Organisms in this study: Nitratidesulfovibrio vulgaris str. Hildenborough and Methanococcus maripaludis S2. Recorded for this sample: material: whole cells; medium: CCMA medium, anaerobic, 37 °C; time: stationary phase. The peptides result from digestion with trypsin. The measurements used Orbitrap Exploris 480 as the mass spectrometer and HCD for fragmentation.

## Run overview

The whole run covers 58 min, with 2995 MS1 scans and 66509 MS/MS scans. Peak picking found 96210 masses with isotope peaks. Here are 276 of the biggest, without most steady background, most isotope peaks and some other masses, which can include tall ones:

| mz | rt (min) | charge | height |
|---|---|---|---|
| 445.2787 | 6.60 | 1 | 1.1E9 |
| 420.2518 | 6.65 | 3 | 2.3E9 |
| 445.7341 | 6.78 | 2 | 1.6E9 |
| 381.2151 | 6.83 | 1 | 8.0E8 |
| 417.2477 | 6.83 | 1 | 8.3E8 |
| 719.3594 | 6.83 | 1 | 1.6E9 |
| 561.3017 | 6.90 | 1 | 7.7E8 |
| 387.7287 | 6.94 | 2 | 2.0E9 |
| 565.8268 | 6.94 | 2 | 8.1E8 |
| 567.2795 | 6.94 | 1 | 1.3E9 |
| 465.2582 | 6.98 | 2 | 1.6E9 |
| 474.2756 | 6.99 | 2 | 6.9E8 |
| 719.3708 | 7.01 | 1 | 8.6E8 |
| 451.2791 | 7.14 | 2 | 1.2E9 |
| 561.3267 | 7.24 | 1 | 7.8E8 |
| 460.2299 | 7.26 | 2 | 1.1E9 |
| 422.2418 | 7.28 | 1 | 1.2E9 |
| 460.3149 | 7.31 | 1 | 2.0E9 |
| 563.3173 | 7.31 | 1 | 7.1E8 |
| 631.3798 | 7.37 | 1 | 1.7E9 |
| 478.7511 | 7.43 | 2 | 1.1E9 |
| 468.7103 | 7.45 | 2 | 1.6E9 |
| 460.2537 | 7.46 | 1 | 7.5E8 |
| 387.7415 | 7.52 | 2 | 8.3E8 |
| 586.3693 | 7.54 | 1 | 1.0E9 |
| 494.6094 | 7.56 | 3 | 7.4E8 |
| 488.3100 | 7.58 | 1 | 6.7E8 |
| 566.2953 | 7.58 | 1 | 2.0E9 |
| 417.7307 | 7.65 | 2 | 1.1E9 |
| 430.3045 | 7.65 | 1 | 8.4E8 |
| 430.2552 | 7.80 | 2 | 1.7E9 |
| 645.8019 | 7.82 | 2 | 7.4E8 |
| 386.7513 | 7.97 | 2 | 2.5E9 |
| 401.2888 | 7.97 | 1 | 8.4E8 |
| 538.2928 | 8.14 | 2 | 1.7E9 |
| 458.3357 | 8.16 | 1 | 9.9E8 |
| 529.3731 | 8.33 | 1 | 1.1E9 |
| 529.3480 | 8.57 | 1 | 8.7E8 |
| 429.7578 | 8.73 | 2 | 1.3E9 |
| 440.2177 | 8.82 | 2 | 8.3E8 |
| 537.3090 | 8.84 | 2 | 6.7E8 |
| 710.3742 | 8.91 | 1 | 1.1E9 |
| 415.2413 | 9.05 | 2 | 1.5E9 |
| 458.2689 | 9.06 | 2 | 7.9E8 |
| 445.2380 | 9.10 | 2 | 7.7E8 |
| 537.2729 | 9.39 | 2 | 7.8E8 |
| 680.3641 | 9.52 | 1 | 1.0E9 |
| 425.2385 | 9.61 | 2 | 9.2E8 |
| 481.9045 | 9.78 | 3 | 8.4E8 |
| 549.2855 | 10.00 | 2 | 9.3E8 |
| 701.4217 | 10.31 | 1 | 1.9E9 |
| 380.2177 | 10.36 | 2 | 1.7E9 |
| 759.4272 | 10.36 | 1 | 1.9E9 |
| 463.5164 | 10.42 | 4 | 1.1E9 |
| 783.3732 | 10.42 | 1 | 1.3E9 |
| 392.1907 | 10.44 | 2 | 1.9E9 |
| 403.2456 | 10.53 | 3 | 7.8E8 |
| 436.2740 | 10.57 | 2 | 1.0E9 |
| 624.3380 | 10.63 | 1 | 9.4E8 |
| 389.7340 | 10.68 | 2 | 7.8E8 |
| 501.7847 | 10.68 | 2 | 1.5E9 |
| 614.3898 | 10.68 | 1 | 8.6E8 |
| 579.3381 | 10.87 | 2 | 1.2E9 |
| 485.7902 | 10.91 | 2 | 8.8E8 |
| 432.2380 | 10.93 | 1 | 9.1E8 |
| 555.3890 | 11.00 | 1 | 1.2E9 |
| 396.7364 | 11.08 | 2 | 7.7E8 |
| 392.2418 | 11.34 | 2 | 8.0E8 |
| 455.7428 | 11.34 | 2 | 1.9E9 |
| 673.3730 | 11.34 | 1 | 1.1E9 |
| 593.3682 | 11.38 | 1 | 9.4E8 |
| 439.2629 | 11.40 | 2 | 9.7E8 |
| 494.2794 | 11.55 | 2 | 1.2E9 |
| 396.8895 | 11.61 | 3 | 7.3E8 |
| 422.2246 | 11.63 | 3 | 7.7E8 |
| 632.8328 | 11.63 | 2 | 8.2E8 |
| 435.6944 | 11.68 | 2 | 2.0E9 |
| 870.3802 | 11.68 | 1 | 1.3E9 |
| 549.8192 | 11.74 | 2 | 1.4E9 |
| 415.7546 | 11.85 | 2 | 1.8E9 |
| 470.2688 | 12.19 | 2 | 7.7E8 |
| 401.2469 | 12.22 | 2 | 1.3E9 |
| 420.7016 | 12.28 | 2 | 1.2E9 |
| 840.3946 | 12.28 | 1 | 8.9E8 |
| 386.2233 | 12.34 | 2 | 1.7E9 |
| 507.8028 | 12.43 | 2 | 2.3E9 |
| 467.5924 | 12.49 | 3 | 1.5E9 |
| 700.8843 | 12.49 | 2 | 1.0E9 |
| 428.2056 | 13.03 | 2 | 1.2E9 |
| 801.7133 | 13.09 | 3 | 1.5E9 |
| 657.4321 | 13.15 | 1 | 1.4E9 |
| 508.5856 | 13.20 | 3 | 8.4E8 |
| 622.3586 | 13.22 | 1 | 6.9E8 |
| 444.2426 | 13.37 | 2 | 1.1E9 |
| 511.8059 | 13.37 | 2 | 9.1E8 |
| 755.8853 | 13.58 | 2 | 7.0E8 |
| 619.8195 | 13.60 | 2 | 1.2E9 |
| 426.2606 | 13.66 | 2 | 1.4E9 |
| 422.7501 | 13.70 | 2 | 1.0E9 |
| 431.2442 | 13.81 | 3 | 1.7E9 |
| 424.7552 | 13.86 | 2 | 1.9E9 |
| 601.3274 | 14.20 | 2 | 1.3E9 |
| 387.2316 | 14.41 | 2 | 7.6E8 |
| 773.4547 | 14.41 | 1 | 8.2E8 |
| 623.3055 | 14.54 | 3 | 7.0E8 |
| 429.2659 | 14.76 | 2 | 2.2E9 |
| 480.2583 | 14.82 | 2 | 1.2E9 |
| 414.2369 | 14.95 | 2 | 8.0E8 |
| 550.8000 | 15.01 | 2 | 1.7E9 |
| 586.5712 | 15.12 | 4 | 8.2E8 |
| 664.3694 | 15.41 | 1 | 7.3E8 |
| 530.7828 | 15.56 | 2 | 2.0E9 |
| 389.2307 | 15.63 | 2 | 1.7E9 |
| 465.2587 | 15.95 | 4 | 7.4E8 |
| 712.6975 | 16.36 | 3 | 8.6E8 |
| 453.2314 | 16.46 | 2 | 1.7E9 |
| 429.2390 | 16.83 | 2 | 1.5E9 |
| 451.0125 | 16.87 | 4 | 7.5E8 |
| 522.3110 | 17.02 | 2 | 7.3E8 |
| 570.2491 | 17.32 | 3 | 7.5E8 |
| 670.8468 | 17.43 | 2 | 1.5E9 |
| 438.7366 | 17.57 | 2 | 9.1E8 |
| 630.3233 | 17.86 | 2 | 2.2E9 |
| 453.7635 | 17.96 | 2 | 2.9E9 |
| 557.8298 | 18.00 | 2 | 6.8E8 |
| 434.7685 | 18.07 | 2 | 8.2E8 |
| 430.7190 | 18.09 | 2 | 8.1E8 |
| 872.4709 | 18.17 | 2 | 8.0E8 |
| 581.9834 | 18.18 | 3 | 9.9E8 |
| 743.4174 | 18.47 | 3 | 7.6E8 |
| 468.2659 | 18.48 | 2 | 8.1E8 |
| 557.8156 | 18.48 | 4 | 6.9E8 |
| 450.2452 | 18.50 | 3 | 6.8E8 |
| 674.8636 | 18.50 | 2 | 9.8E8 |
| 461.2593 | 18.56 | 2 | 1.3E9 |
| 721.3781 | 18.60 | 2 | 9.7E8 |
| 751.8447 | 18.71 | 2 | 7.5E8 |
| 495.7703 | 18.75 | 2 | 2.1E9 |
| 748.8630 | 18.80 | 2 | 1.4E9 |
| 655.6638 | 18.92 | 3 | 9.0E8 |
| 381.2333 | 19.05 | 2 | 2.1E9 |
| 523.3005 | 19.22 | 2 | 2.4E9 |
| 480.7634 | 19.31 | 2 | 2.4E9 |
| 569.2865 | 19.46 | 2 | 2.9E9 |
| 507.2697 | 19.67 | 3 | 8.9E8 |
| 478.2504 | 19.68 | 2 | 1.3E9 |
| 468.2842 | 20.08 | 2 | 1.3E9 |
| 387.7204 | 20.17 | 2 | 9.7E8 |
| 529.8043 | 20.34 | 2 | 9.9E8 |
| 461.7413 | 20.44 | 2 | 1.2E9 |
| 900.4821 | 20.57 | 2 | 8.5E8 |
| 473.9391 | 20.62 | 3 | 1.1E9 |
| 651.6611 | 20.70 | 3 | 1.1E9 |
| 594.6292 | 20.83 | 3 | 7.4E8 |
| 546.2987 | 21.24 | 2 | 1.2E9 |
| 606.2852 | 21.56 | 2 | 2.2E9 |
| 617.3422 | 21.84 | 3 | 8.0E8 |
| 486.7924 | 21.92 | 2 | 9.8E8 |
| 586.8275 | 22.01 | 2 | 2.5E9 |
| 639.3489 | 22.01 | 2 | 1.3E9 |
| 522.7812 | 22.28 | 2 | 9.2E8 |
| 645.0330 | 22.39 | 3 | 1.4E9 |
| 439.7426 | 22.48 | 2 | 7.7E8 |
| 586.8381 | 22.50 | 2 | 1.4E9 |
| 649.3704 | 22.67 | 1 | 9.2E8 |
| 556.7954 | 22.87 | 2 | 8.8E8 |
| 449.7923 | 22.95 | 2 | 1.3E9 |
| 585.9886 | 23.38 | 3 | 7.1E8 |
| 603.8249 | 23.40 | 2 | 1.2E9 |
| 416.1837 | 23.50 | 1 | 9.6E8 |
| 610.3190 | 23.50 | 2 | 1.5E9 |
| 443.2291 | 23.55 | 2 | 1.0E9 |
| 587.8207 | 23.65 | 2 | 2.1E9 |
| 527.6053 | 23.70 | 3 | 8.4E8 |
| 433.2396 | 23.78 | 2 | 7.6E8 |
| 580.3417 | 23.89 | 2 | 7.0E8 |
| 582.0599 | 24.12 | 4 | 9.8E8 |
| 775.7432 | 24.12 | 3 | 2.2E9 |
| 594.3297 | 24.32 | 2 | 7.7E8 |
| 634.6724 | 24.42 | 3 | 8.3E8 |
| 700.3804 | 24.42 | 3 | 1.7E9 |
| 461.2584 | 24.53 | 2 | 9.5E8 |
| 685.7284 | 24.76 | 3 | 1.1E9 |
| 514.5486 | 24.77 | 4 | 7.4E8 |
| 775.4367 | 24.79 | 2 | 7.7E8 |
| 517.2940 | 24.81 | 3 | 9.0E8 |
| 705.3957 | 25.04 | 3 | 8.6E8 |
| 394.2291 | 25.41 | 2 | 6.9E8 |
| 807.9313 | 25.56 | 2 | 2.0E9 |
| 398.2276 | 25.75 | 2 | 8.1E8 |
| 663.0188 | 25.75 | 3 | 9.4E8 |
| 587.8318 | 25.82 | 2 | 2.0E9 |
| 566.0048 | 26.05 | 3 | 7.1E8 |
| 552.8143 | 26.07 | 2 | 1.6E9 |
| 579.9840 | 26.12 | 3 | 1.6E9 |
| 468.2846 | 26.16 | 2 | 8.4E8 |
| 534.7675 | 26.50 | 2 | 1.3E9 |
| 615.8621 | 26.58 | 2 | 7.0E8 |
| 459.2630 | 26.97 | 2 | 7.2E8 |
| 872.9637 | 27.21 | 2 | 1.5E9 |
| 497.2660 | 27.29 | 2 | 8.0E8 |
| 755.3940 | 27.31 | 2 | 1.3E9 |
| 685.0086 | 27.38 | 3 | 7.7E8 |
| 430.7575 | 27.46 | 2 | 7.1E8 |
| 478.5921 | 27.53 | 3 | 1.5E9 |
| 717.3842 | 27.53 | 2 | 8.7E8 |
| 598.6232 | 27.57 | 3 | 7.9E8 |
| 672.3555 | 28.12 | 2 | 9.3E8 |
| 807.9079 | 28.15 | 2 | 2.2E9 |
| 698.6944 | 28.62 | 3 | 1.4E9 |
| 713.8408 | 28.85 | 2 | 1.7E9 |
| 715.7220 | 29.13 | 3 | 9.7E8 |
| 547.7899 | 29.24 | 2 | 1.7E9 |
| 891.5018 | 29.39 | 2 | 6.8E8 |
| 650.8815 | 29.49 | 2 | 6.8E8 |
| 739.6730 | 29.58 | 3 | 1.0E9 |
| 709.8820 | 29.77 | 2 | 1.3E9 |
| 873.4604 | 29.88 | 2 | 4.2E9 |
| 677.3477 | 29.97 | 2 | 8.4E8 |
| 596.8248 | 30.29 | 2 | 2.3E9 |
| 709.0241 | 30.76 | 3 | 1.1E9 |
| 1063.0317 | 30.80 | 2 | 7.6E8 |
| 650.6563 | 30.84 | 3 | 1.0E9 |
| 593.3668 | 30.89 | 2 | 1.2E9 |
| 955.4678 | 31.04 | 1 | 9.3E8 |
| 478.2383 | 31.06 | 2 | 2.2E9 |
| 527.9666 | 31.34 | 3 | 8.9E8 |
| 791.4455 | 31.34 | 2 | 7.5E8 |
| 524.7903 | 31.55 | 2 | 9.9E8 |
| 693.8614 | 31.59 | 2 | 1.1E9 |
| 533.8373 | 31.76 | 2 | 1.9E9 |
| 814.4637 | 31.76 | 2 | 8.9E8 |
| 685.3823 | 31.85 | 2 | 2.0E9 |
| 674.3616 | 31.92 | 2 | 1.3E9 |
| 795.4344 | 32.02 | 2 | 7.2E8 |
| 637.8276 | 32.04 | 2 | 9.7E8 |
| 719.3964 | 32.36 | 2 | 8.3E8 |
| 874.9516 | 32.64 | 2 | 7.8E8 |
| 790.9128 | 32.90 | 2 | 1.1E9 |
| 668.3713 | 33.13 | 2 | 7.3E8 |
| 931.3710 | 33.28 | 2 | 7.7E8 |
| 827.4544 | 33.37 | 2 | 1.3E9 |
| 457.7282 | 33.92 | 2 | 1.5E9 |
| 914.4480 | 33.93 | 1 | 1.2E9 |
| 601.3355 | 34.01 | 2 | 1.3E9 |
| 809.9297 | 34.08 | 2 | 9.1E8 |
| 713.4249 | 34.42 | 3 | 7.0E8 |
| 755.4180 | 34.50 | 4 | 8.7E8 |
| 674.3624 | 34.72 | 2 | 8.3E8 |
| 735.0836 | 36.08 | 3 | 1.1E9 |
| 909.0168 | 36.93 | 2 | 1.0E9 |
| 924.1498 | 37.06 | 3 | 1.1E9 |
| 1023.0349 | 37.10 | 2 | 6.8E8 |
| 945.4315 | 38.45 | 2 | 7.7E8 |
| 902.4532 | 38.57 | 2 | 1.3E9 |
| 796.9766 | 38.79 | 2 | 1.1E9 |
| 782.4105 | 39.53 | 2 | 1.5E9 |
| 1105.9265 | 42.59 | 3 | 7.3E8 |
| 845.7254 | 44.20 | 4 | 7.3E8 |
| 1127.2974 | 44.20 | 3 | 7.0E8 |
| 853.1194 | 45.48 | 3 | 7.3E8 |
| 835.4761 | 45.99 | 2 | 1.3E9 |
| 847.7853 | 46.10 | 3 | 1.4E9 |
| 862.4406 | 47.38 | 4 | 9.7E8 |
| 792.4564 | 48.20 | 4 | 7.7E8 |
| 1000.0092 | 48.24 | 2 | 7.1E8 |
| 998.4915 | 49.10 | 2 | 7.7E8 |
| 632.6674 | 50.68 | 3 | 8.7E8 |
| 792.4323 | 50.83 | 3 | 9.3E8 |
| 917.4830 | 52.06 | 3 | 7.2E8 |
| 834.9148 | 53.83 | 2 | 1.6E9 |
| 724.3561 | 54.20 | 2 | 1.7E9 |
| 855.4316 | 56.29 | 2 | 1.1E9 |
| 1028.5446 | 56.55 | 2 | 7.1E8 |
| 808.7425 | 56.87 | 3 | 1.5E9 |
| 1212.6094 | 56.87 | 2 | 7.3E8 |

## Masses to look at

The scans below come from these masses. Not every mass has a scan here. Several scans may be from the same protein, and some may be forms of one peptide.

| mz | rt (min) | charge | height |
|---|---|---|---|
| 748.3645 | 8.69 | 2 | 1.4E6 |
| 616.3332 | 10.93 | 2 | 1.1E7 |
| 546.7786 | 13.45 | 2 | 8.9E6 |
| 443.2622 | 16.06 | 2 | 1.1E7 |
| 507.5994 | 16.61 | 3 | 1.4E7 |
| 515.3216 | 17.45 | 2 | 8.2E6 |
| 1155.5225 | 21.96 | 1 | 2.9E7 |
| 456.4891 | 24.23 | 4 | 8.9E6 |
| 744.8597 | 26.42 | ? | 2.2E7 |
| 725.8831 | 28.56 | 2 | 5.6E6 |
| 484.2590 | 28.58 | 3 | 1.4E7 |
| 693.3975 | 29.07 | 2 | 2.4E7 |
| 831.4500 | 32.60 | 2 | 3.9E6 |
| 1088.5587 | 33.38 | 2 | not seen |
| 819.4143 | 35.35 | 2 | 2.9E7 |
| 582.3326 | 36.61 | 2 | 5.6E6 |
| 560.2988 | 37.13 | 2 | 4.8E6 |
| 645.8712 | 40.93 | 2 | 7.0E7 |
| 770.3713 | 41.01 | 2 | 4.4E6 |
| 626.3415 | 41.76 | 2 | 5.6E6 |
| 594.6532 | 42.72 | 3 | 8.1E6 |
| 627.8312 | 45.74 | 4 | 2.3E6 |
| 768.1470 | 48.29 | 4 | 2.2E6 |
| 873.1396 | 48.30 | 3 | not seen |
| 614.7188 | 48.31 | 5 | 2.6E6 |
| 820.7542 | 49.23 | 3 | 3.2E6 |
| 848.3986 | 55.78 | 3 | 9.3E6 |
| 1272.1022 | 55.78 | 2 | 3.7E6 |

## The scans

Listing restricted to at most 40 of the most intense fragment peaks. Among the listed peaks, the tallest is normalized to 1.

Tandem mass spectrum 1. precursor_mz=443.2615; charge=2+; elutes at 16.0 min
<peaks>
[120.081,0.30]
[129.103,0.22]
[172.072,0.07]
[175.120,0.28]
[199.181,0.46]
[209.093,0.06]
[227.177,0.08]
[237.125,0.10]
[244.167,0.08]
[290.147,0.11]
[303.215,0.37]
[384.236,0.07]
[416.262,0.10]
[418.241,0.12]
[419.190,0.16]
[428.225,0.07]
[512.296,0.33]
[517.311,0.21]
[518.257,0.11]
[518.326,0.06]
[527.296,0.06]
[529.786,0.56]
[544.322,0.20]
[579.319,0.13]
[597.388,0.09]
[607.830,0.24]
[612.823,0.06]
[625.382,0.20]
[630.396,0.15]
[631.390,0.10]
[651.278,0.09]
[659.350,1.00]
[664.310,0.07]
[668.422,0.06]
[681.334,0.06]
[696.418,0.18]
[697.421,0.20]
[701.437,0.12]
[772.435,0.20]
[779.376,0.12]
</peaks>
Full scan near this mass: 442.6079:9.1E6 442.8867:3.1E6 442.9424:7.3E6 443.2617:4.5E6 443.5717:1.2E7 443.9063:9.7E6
Proposed sequence: LIDQAGLR (confidence 0.90)
Fragment matches:
y1: 175.120
a2: 199.181
b2: 227.177
y4: 416.262
y5-NH3: 527.296
y5: 544.322
y6: 659.350
y7: 772.435
Probably co-isolated: RLNAGLAIVDKR [z=3] - y2 303.215, b3 384.236, y3 418.241, b5 512.296, y4 517.311, b6 625.382, y5 630.396, b7 696.418, y6 701.437

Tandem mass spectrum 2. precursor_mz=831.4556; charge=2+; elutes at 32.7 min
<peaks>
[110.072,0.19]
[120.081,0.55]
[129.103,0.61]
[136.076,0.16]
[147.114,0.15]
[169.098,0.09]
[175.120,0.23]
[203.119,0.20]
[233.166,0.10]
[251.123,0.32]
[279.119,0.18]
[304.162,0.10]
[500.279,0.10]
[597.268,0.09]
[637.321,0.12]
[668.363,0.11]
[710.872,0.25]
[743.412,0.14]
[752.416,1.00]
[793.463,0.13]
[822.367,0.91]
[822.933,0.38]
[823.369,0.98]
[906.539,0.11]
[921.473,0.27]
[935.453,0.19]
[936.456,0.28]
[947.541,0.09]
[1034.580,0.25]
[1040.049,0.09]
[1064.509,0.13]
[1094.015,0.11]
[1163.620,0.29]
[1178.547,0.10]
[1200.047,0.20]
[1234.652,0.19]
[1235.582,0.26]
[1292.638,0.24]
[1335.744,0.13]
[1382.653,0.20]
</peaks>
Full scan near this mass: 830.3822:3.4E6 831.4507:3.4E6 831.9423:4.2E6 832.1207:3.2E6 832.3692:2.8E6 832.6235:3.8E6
Proposed sequence: SAPATAEQLFETLRK (confidence 0.99)
Fragment matches:
imm(F): 120.081
y1-H2O: 129.103
y1: 147.114
y11++: 668.363
y13-H2O++: 743.412
y13++: 752.416
y6: 793.463
p-NH3++: 822.933
y7: 906.539
y8: 1034.580
y9: 1163.620
y11: 1335.744

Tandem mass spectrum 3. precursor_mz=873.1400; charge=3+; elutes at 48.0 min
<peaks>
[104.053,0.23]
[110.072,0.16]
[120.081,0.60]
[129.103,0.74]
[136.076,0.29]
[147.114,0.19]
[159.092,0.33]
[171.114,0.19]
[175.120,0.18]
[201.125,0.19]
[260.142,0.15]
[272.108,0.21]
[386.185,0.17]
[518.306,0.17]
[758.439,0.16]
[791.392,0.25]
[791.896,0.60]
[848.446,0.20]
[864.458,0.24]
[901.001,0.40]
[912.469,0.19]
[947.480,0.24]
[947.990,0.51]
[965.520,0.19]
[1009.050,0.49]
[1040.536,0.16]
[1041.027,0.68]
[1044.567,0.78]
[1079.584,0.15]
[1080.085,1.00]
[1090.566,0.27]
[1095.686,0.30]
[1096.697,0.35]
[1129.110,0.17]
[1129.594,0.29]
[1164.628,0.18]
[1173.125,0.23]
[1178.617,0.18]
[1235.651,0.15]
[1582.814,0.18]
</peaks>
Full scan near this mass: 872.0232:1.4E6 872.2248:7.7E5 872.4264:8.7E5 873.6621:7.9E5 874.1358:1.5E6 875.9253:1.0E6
Proposed sequence: unassigned

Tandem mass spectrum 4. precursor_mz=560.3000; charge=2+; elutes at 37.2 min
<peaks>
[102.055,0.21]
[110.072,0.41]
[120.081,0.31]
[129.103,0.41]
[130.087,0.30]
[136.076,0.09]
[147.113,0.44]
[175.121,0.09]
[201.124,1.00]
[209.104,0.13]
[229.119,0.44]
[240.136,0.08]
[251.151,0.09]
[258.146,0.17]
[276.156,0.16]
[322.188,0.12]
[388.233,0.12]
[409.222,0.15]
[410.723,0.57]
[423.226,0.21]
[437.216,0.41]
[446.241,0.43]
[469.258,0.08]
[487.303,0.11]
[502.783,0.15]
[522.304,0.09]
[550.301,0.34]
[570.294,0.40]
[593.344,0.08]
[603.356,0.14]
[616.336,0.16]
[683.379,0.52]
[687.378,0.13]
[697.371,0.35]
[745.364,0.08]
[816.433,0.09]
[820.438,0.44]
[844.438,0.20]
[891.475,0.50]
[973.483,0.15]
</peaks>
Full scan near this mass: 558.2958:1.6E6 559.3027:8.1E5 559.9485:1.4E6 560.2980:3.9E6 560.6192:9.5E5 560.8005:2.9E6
Proposed sequence: DLAHLFFEK (confidence 0.85); alternatively DLAHIFFEK (confidence 0.15)
Mass alone cannot separate the I and L versions.
Fragment matches, assuming the first:
imm(E): 102.055
imm(H): 110.072
imm(F): 120.081
y1-H2O: 129.103
y1-NH3: 130.087
y1: 147.113
a2: 201.124
int AH: 209.104
b2: 229.119
int HL: 251.151
y2-H2O: 258.146
y2: 276.156
int LAH: 322.188
a4: 409.222
y6++: 410.723
y3: 423.226
b4: 437.216
y7++: 446.241
int AHLF: 469.258
y8++: 502.783
a5: 522.304
b5: 550.301
y4: 570.294
y5: 683.379
b6: 697.371
y6: 820.438
b7: 844.438
y7: 891.475
b8: 973.483

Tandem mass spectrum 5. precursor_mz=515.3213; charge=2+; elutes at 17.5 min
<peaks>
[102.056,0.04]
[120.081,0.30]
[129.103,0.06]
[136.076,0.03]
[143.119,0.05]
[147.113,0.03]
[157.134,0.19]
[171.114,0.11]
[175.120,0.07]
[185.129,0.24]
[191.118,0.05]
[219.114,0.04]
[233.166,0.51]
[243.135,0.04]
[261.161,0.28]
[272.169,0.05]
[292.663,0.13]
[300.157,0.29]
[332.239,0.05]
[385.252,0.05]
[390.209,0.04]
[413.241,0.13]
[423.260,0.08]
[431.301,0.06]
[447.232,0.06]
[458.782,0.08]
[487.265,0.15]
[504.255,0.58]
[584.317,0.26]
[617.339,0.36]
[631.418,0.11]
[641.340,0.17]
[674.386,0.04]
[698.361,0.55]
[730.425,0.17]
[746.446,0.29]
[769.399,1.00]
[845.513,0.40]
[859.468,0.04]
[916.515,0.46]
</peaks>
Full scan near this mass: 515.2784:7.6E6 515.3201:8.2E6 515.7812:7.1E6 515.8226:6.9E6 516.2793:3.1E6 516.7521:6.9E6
Proposed sequence: IAVDSLVGKK (confidence 0.99)
Fragment matches:
y1-H2O: 129.103
y1: 147.113
a2: 157.134
b2: 185.129
y8++: 423.260
y4: 431.301
y9++: 458.782
y6: 631.418
y7: 746.446
y8: 845.513
Probably co-isolated: LFAGGPPGTGR [z=2] - y1 175.120, b2 261.161, y4 390.209, y5 487.265, y6 584.317, y7 641.340, y8 698.361, y9 769.399

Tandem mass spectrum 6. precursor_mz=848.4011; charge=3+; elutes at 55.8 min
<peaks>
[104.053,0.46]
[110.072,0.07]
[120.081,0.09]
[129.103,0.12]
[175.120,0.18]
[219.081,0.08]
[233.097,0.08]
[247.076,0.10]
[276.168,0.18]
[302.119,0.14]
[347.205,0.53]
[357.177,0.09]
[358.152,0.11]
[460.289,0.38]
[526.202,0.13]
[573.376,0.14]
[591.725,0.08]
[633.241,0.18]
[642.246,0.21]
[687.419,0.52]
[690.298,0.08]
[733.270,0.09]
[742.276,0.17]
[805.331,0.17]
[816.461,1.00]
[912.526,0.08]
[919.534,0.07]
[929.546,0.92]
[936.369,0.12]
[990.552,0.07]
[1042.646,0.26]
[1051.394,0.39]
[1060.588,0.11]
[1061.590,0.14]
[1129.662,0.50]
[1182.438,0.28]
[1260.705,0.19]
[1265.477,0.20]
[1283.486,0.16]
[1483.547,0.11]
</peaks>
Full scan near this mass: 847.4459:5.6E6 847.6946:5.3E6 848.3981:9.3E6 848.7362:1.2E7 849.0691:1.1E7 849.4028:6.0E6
Proposed sequence: GYHFNADMDMTMSLLENLIATR (confidence 0.99)
Fragment matches:
imm(M): 104.053
imm(H): 110.072
imm(F): 120.081
y1: 175.120
int MS: 219.081
int MT: 233.097
int DM: 247.076
y2: 276.168
y3: 347.205
int LEN: 357.177
b3: 358.152
y4: 460.289
b9++: 526.202
y5: 573.376
b10++: 591.725
b11-H2O++: 633.241
b11++: 642.246
y6: 687.419
b6: 690.298
b13-H2O++: 742.276
b7: 805.331
y7: 816.461
y8-NH3: 912.526
y8: 929.546
b8: 936.369
b9: 1051.394
y10: 1129.662
b10: 1182.438
y11: 1260.705
b11-H2O: 1265.477
b11: 1283.486
b13-H2O: 1483.547

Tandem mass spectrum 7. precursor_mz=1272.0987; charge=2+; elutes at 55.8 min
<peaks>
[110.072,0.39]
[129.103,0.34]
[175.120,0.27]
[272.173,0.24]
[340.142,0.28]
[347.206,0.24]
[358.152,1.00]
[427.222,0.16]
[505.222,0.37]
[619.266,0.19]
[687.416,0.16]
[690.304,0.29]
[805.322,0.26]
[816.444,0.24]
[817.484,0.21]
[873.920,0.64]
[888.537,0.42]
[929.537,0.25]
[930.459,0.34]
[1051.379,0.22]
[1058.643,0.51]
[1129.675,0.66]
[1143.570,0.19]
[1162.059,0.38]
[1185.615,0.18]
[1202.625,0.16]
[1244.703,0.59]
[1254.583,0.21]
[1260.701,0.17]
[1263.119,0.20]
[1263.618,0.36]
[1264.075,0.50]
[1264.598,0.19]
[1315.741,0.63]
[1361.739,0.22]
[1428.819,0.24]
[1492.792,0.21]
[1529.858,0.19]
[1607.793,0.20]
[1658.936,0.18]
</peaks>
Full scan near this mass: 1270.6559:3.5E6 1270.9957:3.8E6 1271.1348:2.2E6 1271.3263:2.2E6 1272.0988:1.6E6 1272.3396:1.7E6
Same neutral mass as scan 6, in a different charge state and at about the same time. Shared peaks include that scan's b9, y1, y3, y6, y7, y8, y10 and y11.
Proposed sequence: GYHFNADMDMTMSLLENLIATR (confidence 0.99)
Fragment matches:
imm(H): 110.072
y1: 175.120
b3-H2O: 340.142
y3: 347.206
b3: 358.152
b4: 505.222
b5: 619.266
y6: 687.416
b6: 690.304
b7: 805.322
y7: 816.444
y8: 929.537
b9: 1051.379
y10: 1129.675
y20++: 1162.059
y11: 1260.701
y12: 1361.739
y13: 1492.792
y14: 1607.793

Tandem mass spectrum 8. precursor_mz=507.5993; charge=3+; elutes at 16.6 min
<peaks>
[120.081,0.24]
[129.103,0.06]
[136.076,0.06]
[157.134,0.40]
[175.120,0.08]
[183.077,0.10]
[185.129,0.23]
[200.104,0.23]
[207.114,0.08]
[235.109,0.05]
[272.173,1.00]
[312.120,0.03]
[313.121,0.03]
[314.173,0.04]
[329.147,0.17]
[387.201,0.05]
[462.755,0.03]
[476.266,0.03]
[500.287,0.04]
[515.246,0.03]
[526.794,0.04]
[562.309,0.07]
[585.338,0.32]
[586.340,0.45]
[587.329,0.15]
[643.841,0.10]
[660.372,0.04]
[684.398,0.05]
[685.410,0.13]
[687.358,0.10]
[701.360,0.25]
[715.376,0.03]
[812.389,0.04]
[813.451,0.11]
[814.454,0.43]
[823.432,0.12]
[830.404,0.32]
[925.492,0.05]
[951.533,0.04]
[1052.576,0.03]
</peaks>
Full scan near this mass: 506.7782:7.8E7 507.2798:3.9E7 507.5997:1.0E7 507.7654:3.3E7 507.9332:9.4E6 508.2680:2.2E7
Proposed sequence: FSYATKYEDIKR (confidence 0.99)
Fragment matches:
imm(F): 120.081
imm(Y): 136.076
y1: 175.120
a2: 207.114
b2: 235.109
y7++: 476.266
y8++: 526.794
y9++: 562.309
y10++: 643.841
y5: 660.372
y11++: 687.358
y6: 823.432
y7: 951.533
y8: 1052.576

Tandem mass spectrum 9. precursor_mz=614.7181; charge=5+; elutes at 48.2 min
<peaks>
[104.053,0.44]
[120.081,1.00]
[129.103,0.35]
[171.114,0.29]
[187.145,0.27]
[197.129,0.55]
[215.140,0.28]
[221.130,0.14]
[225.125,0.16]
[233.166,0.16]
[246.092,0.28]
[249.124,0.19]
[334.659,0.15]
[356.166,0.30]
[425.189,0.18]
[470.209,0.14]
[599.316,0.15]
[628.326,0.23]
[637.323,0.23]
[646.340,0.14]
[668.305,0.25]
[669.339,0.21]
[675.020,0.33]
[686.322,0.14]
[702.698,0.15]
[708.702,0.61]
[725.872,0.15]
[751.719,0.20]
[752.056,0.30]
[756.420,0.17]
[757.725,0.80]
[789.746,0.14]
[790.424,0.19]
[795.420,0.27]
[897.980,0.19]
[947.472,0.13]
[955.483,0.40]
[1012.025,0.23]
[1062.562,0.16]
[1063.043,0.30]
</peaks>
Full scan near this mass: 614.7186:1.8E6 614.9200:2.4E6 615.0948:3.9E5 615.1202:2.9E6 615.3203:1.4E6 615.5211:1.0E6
Proposed sequence: ELMNPTIFTIDSEKSLFEAFKVMNHK (confidence 0.90)
Fragment matches:
imm(M): 104.053
imm(F): 120.081
y1-H2O: 129.103
a2: 215.140
int FT-CO: 221.130
b2-H2O: 225.125
int MN: 246.092
int FT: 249.124
b3-H2O: 356.166
b4-H2O: 470.209
y5: 628.326
y16+++: 637.323
b6-H2O: 668.305
y17+++: 675.020
b6: 686.322
y18+++: 708.702
y6: 756.420
y19+++: 757.725
y20+++: 795.420
y16++: 955.483
y17++: 1012.025

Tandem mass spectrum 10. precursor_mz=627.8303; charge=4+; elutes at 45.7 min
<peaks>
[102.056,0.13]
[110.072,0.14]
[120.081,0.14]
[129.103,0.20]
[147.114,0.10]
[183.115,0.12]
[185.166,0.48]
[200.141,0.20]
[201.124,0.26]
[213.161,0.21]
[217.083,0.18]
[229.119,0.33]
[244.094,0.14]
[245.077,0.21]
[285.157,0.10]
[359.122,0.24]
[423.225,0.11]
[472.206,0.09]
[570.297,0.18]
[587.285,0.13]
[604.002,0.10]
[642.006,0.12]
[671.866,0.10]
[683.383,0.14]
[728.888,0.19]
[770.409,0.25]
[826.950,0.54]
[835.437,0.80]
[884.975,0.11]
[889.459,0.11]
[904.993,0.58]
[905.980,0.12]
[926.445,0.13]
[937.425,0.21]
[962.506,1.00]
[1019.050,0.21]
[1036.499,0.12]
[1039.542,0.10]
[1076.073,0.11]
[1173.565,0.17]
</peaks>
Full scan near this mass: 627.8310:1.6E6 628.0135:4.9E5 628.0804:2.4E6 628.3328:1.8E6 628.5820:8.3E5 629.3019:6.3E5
Relative to scan 4, the neutral mass is about 1388.71 Da heavier. Recurring here: that scan's y1, y3, y4 and y5.
Proposed sequence: IDENIDGVITYRDLAHLFFEK (confidence 0.85); alternatively IDENIDGVITYRDLAHIFFEK (confidence 0.15)
Mass alone cannot separate the I and L versions.
Fragment matches, assuming the first:
imm(E): 102.056
imm(H): 110.072
imm(F): 120.081
y1-H2O: 129.103
y1: 147.114
int VI-CO: 185.166
a2: 201.124
int VI: 213.161
int DE-CO: 217.083
b2: 229.119
int EN: 244.094
int DE: 245.077
int DEN: 359.122
y3: 423.225
b4: 472.206
y4: 570.297
y16+++: 642.006
y5: 683.383
y12++: 770.409
y13++: 826.950
y15++: 904.993
y16++: 962.506
y17++: 1019.050
y18++: 1076.073

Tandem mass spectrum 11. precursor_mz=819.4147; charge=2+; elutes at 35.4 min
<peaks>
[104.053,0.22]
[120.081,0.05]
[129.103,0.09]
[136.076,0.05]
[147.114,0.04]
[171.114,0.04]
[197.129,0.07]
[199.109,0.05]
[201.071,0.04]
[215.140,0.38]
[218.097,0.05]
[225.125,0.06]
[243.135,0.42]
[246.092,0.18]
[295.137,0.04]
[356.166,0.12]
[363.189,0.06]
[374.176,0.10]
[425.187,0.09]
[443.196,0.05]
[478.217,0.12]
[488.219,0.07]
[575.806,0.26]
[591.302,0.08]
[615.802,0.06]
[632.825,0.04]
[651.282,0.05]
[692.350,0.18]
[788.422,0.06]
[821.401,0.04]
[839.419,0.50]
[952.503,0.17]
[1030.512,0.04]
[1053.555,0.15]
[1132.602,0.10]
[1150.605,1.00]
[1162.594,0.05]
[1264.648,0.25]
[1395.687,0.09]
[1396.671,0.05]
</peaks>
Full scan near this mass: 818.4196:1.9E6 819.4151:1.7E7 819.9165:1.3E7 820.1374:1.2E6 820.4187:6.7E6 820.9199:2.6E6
Proposed sequence: ELMNPTIFTIDSEK (confidence 0.99)
Fragment matches:
imm(M): 104.053
imm(F): 120.081
y1-H2O: 129.103
y1: 147.114
int PT-CO: 171.114
int PT: 199.109
a2: 215.140
int MN-CO: 218.097
b2-H2O: 225.125
b2: 243.135
int MN: 246.092
b3-H2O: 356.166
y3: 363.189
b3: 374.176
y4: 478.217
b4: 488.219
y10++: 575.806
y5: 591.302
y11++: 632.825
y6: 692.350
y7-H2O: 821.401
y7: 839.419
y8: 952.503
y9: 1053.555
y10-H2O: 1132.602
y10: 1150.605
y11: 1264.648
y12: 1395.687

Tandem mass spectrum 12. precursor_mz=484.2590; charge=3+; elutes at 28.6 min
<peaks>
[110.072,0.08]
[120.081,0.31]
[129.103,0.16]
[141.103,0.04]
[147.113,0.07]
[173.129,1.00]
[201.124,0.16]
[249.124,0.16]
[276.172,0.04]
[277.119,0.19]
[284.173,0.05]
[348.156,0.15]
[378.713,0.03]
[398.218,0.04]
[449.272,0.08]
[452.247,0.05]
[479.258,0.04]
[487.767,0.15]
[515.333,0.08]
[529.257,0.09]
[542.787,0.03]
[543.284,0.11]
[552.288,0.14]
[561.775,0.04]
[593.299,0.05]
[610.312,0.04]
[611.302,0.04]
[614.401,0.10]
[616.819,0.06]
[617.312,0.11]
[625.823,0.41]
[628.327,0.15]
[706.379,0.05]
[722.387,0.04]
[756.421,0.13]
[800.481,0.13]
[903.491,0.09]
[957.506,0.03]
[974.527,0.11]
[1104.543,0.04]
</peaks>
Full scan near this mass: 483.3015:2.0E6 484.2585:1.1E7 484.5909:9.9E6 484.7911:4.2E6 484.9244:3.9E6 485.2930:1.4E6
Proposed sequence: SLFEAFKVMNHK (confidence 0.99)
Fragment matches:
imm(H): 110.072
imm(F): 120.081
y1-H2O: 129.103
y1: 147.113
a2: 173.129
b2: 201.124
int FE-CO: 249.124
int FK: 276.172
int FE: 277.119
y2: 284.173
int FEA: 348.156
y6++: 378.713
y3: 398.218
y7++: 452.247
y8-NH3++: 479.258
y8++: 487.767
y4: 529.257
y9-H2O++: 543.284
y9++: 552.288
y5-NH3: 611.302
y10-H2O++: 616.819
y10-NH3++: 617.312
y10++: 625.823
y5: 628.327
y6: 756.421
y7: 903.491
y8-NH3: 957.506
y8: 974.527

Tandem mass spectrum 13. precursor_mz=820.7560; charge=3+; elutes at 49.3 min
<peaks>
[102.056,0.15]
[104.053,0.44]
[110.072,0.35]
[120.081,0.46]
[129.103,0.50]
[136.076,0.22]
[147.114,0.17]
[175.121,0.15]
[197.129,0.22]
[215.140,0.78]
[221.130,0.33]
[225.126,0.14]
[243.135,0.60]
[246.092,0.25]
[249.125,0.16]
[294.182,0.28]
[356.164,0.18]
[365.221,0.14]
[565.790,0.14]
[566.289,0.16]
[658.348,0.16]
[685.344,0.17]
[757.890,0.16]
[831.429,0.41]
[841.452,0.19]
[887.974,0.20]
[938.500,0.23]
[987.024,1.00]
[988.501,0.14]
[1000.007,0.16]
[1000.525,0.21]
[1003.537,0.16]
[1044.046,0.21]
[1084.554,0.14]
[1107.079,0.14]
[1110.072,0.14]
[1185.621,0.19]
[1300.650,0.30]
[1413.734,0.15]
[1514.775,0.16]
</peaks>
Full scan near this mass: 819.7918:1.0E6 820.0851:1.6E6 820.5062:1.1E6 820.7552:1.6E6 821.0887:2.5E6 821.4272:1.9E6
Against scan 11, this peptide measures about 822.43 Da heavier. The peaks in common include scan 11's b2 and y1. Moved by the same mass, divided by the ion's charge: scan 11's y3 to 1185.621 (y10 here), y4 to 1300.650 (y11 here), y5 to 1413.734 (y12 here), y6 to 1514.775 (y13 here), y10++ to 987.024 (y17++ here).
Proposed sequence: ELMNPTIFTIDSEKSLFEAFK (confidence 0.99)
Fragment matches:
a1: 102.056
imm(M): 104.053
imm(F): 120.081
y1-H2O: 129.103
y1: 147.114
a2: 215.140
int FT-CO: 221.130
b2-H2O: 225.126
b2: 243.135
int MN: 246.092
int FT: 249.125
y2: 294.182
b3-H2O: 356.164
y3: 365.221
y13++: 757.890
y14++: 831.429
y7: 841.452
y15++: 887.974
y16++: 938.500
y17++: 987.024
y18++: 1044.046
y10: 1185.621
y11: 1300.650
y12: 1413.734
y13: 1514.775

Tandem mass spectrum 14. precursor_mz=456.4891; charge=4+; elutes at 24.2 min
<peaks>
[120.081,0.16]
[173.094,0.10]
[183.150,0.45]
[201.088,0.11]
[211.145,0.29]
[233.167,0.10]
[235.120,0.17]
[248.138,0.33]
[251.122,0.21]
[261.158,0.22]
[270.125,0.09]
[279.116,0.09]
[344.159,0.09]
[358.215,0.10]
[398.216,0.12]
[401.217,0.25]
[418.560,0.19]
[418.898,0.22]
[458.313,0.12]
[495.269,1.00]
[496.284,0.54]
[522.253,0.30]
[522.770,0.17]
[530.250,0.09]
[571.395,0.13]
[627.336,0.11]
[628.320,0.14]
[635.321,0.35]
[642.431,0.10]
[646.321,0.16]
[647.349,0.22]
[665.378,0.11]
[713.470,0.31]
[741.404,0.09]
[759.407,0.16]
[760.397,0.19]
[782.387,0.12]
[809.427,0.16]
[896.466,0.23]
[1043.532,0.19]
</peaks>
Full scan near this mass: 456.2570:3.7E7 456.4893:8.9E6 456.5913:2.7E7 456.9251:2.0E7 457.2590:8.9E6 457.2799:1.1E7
Proposed sequence: EWNEGKVPHVFVPER (confidence 0.60)
Fragment matches:
imm(F): 120.081
y3: 401.217
b9-H2O++: 530.250
y5: 647.349
b13++: 760.397
Probably co-isolated: IPIFSGSGLPHNK [z=3] - b2 211.145, y2 261.158, y3 398.216, y4 495.269, y6 665.378, b8 759.407, y8 809.427, y10 1043.532

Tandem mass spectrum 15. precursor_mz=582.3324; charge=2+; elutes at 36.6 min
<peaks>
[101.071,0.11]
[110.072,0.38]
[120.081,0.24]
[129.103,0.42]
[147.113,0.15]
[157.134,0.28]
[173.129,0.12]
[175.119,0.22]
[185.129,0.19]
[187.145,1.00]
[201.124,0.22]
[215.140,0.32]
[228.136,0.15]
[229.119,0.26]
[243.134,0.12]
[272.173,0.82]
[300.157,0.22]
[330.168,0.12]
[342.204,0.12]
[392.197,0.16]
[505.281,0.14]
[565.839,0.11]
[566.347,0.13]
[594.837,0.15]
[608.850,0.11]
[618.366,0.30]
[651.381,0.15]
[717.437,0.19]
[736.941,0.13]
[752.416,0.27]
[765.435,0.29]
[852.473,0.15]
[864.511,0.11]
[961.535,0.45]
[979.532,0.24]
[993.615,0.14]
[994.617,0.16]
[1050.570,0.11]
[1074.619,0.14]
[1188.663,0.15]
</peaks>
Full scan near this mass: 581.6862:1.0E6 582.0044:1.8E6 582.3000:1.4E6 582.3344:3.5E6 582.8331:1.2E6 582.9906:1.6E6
Proposed sequence: LADFVLINMK (confidence 0.50); alternatively LADFVIINMK (confidence 0.50)
Mass alone cannot separate the I and L versions.
Fragment matches, assuming the first:
imm(F): 120.081
y1-H2O: 129.103
y1: 147.113
a2: 157.134
b2: 185.129
b3: 300.157
y3: 392.197
y4: 505.281
y5: 618.366
y6: 717.437
y7: 864.511
y8: 979.532
y9: 1050.570

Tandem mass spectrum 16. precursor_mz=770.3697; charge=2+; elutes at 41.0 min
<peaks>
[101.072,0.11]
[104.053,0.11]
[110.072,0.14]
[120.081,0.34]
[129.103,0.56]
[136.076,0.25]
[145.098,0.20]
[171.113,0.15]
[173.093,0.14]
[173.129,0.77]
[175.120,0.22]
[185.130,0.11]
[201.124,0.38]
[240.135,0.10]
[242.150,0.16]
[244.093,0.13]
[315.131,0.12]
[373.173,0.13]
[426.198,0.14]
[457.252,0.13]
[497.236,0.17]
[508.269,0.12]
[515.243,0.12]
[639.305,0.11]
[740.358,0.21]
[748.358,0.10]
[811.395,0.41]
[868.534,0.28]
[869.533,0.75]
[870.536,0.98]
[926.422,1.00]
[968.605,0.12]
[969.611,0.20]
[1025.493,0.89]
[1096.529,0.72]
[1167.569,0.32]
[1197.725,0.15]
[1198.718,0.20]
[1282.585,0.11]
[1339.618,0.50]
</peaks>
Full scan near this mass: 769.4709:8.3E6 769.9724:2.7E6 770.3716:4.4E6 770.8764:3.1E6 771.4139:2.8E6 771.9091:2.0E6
Proposed sequence: SLGDAAVDATMFWR (confidence 0.99)
Fragment matches:
imm(M): 104.053
imm(F): 120.081
int AT-CO: 145.098
int LG: 171.113
int AT: 173.093
a2: 173.129
y1: 175.120
b2: 201.124
b3-H2O: 240.135
int AAV: 242.150
int GDA: 244.093
int GDAA: 315.131
b4: 373.173
b5-H2O: 426.198
b6-H2O: 497.236
y3: 508.269
b6: 515.243
y4: 639.305
y5: 740.358
y6: 811.395
y7: 926.422
y8: 1025.493
y9: 1096.529
y10: 1167.569
y11: 1282.585
y12: 1339.618

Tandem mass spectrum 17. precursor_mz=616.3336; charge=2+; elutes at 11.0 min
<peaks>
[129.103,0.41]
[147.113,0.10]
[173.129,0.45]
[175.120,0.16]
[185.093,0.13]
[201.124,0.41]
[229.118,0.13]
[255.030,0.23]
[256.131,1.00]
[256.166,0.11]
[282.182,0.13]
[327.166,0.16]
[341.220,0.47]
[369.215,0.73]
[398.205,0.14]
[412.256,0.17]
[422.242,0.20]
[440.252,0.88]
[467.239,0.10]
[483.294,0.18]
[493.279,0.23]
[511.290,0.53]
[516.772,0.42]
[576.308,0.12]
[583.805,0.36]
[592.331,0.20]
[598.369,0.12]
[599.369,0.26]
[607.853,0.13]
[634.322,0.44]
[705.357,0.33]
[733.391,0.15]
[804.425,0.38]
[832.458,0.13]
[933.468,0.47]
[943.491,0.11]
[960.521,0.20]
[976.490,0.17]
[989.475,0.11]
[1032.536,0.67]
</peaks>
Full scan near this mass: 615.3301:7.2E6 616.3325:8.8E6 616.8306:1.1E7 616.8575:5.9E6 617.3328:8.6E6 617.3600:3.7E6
Proposed sequence: no peptide assigned

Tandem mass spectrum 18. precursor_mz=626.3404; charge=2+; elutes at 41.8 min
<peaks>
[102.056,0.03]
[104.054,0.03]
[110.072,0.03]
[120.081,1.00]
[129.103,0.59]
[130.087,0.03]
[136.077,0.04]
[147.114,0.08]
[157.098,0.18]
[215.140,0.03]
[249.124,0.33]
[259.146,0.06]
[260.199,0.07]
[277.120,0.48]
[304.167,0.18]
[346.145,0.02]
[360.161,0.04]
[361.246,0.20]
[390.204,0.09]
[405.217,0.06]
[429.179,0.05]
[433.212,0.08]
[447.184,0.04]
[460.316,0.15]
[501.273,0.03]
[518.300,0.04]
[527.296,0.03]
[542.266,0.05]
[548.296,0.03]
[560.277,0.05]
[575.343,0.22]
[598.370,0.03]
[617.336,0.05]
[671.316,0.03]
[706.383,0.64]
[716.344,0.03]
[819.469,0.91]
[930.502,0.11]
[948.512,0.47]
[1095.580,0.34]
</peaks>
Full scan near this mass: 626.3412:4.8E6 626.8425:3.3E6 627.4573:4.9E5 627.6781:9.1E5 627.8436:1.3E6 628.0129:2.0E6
Proposed sequence: GVFELMDVTLK (confidence 0.99)
Fragment matches:
imm(E): 102.056
imm(M): 104.054
imm(F): 120.081
a2: 129.103
y1-NH3: 130.087
y1: 147.114
b2: 157.098
int TL: 215.140
int FE-CO: 249.124
y2: 260.199
int FE: 277.120
b3: 304.167
int MDV: 346.145
int LMD: 360.161
y3: 361.246
int FEL: 390.204
a4: 405.217
b4: 433.212
y4: 460.316
y9++: 548.296
y5: 575.343
p-H2O++: 617.336
y6: 706.383
y7: 819.469
y8-H2O: 930.502
y8: 948.512
y9: 1095.580

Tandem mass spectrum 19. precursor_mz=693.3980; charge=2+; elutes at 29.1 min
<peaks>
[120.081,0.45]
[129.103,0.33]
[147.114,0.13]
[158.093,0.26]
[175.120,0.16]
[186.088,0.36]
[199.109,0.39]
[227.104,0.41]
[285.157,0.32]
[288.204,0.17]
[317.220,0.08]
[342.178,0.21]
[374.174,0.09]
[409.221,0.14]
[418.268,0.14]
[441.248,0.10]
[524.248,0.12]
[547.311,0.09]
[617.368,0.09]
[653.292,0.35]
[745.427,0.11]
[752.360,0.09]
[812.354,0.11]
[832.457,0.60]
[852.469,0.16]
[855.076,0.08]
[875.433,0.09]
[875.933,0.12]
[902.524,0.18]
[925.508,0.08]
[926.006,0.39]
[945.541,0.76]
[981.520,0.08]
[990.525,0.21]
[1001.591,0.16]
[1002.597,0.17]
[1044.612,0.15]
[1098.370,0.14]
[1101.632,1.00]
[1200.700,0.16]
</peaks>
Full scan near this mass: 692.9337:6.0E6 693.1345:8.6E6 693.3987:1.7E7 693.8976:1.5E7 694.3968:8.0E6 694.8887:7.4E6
Proposed sequence: NAVGVISQTDILR (confidence 0.99)
Fragment matches:
a2: 158.093
y1: 175.120
b2: 186.088
b3: 285.157
y2: 288.204
b4: 342.178
b5: 441.248
y5: 617.368
y6: 745.427
y7: 832.457
b9-H2O: 852.469
y8: 945.541
y9: 1044.612
y10: 1101.632
y11: 1200.700
Probably co-isolated: IMGHRQPGEDYKTVHPPLEEMDFVEDYAR [z=5] - y3 409.221, y4 524.248, y5 653.292, y6 752.360

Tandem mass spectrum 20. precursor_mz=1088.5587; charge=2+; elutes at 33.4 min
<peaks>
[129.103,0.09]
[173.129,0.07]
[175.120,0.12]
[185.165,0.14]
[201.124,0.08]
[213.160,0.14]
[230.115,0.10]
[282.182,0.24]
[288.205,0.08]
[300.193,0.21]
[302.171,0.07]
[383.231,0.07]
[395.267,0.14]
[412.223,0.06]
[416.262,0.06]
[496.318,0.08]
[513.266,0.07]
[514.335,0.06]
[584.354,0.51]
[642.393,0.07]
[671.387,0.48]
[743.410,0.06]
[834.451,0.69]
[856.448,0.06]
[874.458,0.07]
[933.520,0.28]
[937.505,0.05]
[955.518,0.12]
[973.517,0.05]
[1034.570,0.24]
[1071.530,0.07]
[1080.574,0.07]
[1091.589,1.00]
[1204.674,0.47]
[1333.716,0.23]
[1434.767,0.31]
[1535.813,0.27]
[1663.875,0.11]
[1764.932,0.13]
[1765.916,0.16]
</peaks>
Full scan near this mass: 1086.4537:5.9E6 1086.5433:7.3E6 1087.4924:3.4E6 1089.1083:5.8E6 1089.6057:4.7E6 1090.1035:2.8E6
Proposed sequence: no reliable match

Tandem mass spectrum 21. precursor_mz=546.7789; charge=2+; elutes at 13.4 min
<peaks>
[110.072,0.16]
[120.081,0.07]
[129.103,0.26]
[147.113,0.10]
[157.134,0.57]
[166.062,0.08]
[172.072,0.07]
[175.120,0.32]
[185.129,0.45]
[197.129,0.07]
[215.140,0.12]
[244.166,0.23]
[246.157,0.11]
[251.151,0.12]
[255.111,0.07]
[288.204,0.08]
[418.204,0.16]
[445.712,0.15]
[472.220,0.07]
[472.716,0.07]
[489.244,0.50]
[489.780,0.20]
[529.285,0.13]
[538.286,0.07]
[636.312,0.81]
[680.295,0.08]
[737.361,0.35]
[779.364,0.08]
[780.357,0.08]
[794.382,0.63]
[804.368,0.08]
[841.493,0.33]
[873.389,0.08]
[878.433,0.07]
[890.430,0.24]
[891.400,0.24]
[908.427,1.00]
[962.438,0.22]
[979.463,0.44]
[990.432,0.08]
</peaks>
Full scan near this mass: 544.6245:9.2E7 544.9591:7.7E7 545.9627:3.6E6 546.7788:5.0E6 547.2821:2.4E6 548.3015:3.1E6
Proposed sequence: LANGTFAQDR (confidence 0.99)
Fragment matches:
imm(F): 120.081
a2: 157.134
int NG: 172.072
y1: 175.120
b2: 185.129
y3: 418.204
y8-H2O++: 445.712
y4-NH3: 472.220
y4: 489.244
y5: 636.312
y6: 737.361
y7: 794.382
y8-NH3: 891.400
y8: 908.427
y9-NH3: 962.438
y9: 979.463

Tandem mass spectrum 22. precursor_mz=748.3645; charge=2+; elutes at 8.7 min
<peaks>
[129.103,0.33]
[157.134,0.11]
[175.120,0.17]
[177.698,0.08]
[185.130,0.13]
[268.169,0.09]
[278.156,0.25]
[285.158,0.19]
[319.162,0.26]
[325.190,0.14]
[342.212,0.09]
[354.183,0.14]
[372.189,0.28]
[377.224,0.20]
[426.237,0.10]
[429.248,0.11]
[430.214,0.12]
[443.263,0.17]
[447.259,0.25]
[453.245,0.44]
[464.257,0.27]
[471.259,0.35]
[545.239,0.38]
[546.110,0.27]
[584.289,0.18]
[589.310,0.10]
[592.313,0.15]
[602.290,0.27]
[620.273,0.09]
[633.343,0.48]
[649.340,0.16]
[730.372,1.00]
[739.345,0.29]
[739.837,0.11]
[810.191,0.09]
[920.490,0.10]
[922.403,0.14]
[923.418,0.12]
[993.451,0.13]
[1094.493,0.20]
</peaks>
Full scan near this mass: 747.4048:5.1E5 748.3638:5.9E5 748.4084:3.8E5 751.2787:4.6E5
Proposed sequence: none found

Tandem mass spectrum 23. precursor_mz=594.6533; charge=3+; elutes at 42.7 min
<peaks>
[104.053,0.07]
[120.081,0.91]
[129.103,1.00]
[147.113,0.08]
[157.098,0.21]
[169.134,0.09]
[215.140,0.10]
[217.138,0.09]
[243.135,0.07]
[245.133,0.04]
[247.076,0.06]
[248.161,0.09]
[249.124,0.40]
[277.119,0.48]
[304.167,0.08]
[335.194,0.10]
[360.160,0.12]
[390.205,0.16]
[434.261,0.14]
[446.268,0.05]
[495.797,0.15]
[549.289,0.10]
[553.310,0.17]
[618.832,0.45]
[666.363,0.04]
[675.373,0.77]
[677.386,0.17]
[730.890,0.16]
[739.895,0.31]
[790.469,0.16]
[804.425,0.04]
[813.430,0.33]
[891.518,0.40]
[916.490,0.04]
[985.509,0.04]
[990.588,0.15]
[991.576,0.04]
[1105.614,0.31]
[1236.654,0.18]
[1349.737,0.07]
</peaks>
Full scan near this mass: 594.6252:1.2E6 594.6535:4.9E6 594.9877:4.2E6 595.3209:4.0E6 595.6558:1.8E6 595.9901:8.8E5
Compared with scan 18, this peptide measures about 530.27 Da heavier. The peaks in common include that scan's b2, b3 and y1. Shifted by that mass: that scan's y2 to 790.469 (y7 here), y3 to 891.518 (y8 here), y4 to 990.588 (y9 here), y5 to 1105.614 (y10 here), y6 to 1236.654 (y11 here).
Proposed sequence: GVFELMDVTLKDVSTK (confidence 0.99)
Fragment matches:
imm(M): 104.053
imm(F): 120.081
a2: 129.103
y1: 147.113
b2: 157.098
int TL: 215.140
int LM-CO: 217.138
int EL: 243.135
int LM: 245.133
int MD: 247.076
y2: 248.161
int FE-CO: 249.124
int FE: 277.119
b3: 304.167
y3: 335.194
int LMD: 360.160
int FEL: 390.205
y4: 434.261
y8++: 446.268
y9++: 495.797
y5: 549.289
y10++: 553.310
y11++: 618.832
y12-H2O++: 666.363
y12++: 675.373
y6: 677.386
y13-H2O++: 730.890
y13++: 739.895
y7: 790.469
y14-H2O++: 804.425
y14++: 813.430
y8: 891.518
y9: 990.588
y10: 1105.614
y11: 1236.654
y12: 1349.737

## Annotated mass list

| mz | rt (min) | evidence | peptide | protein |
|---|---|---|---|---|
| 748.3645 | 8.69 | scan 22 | unknown | - |
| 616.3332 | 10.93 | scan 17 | unknown | - |
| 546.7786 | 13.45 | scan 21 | LANGTFAQDR | ferredoxin:thioredoxin reductase (Q72DP5) |
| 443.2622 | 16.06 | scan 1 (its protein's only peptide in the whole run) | LIDQAGLR | murB (rests on one peptide) |
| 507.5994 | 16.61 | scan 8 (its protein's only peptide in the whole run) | FSYATKYEDIKR | Aminotransferase (Q6LYB9) (rests on one peptide) |
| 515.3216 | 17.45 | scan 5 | IAVDSLVGKK | 5-nitroimidazole antibiotic resistance protein, putative (Q72DK8) |
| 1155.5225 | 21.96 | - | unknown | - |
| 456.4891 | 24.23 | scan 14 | EWNEGKVPHVFVPER (uncertain) | ferredoxin:thioredoxin reductase (Q72DP5), if the peptide is right |
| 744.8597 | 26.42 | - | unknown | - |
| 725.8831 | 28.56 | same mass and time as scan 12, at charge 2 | SLFEAFKVMNHK | CBS domain (Q6LYT0) |
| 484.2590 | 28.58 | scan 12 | SLFEAFKVMNHK | CBS domain (Q6LYT0) |
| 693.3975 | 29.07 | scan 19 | NAVGVISQTDILR | CBS domain (Q6LYT0) |
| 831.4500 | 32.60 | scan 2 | SAPATAEQLFETLRK | ferredoxin:thioredoxin reductase (Q72DP5) |
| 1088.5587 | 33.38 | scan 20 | unknown | - |
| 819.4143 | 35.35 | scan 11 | ELMNPTIFTIDSEK | CBS domain (Q6LYT0) |
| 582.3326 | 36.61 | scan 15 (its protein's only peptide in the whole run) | LADFVLINMK (I or L uncertain) | dadD (rests on one peptide) |
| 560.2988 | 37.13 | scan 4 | DLAHLFFEK | CBS domain (Q6LYT0) |
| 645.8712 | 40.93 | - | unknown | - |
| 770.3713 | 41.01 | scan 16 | SLGDAAVDATMFWR | 5-nitroimidazole antibiotic resistance protein, putative (Q72DK8) |
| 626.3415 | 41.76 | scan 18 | GVFELMDVTLK | CBS domain (Q6LYT0) |
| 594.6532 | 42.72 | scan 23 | GVFELMDVTLKDVSTK | CBS domain (Q6LYT0) |
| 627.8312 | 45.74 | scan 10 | IDENIDGVITYRDLAHLFFEK | CBS domain (Q6LYT0) |
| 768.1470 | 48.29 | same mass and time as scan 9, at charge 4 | ELMNPTIFTIDSEKSLFEAFKVMNHK | CBS domain (Q6LYT0) |
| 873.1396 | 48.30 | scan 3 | unknown | - |
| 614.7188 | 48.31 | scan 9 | ELMNPTIFTIDSEKSLFEAFKVMNHK | CBS domain (Q6LYT0) |
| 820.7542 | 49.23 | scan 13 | ELMNPTIFTIDSEKSLFEAFK | CBS domain (Q6LYT0) |
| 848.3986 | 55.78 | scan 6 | GYHFNADMDMTMSLLENLIATR | ferredoxin:thioredoxin reductase (Q72DP5) |
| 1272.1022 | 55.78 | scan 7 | GYHFNADMDMTMSLLENLIATR | ferredoxin:thioredoxin reductase (Q72DP5) |

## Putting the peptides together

- Scans 2, 6, 7 and 21: 3 peptides of ferredoxin:thioredoxin reductase (DVU_0884, Q72DP5, Nitratidesulfovibrio vulgaris). These scans cover residues 2-16, 22-43 and 55-64 of its 114 residues. Scan 14 may belong here too.
- Scans 4, 9, 10, 11, 12, 13, 18, 19 and 23: 9 peptides of CBS domain (MMP0908, Q6LYT0, Methanococcus maripaludis). These scans cover residues 5-30, 39-75 and 109-121 of its 126 residues.
- Scans 5 and 16: 2 peptides of 5-nitroimidazole antibiotic resistance protein, putative (DVU_0921, Q72DK8, Nitratidesulfovibrio vulgaris). These scans cover residues 129-152 of its 155 residues.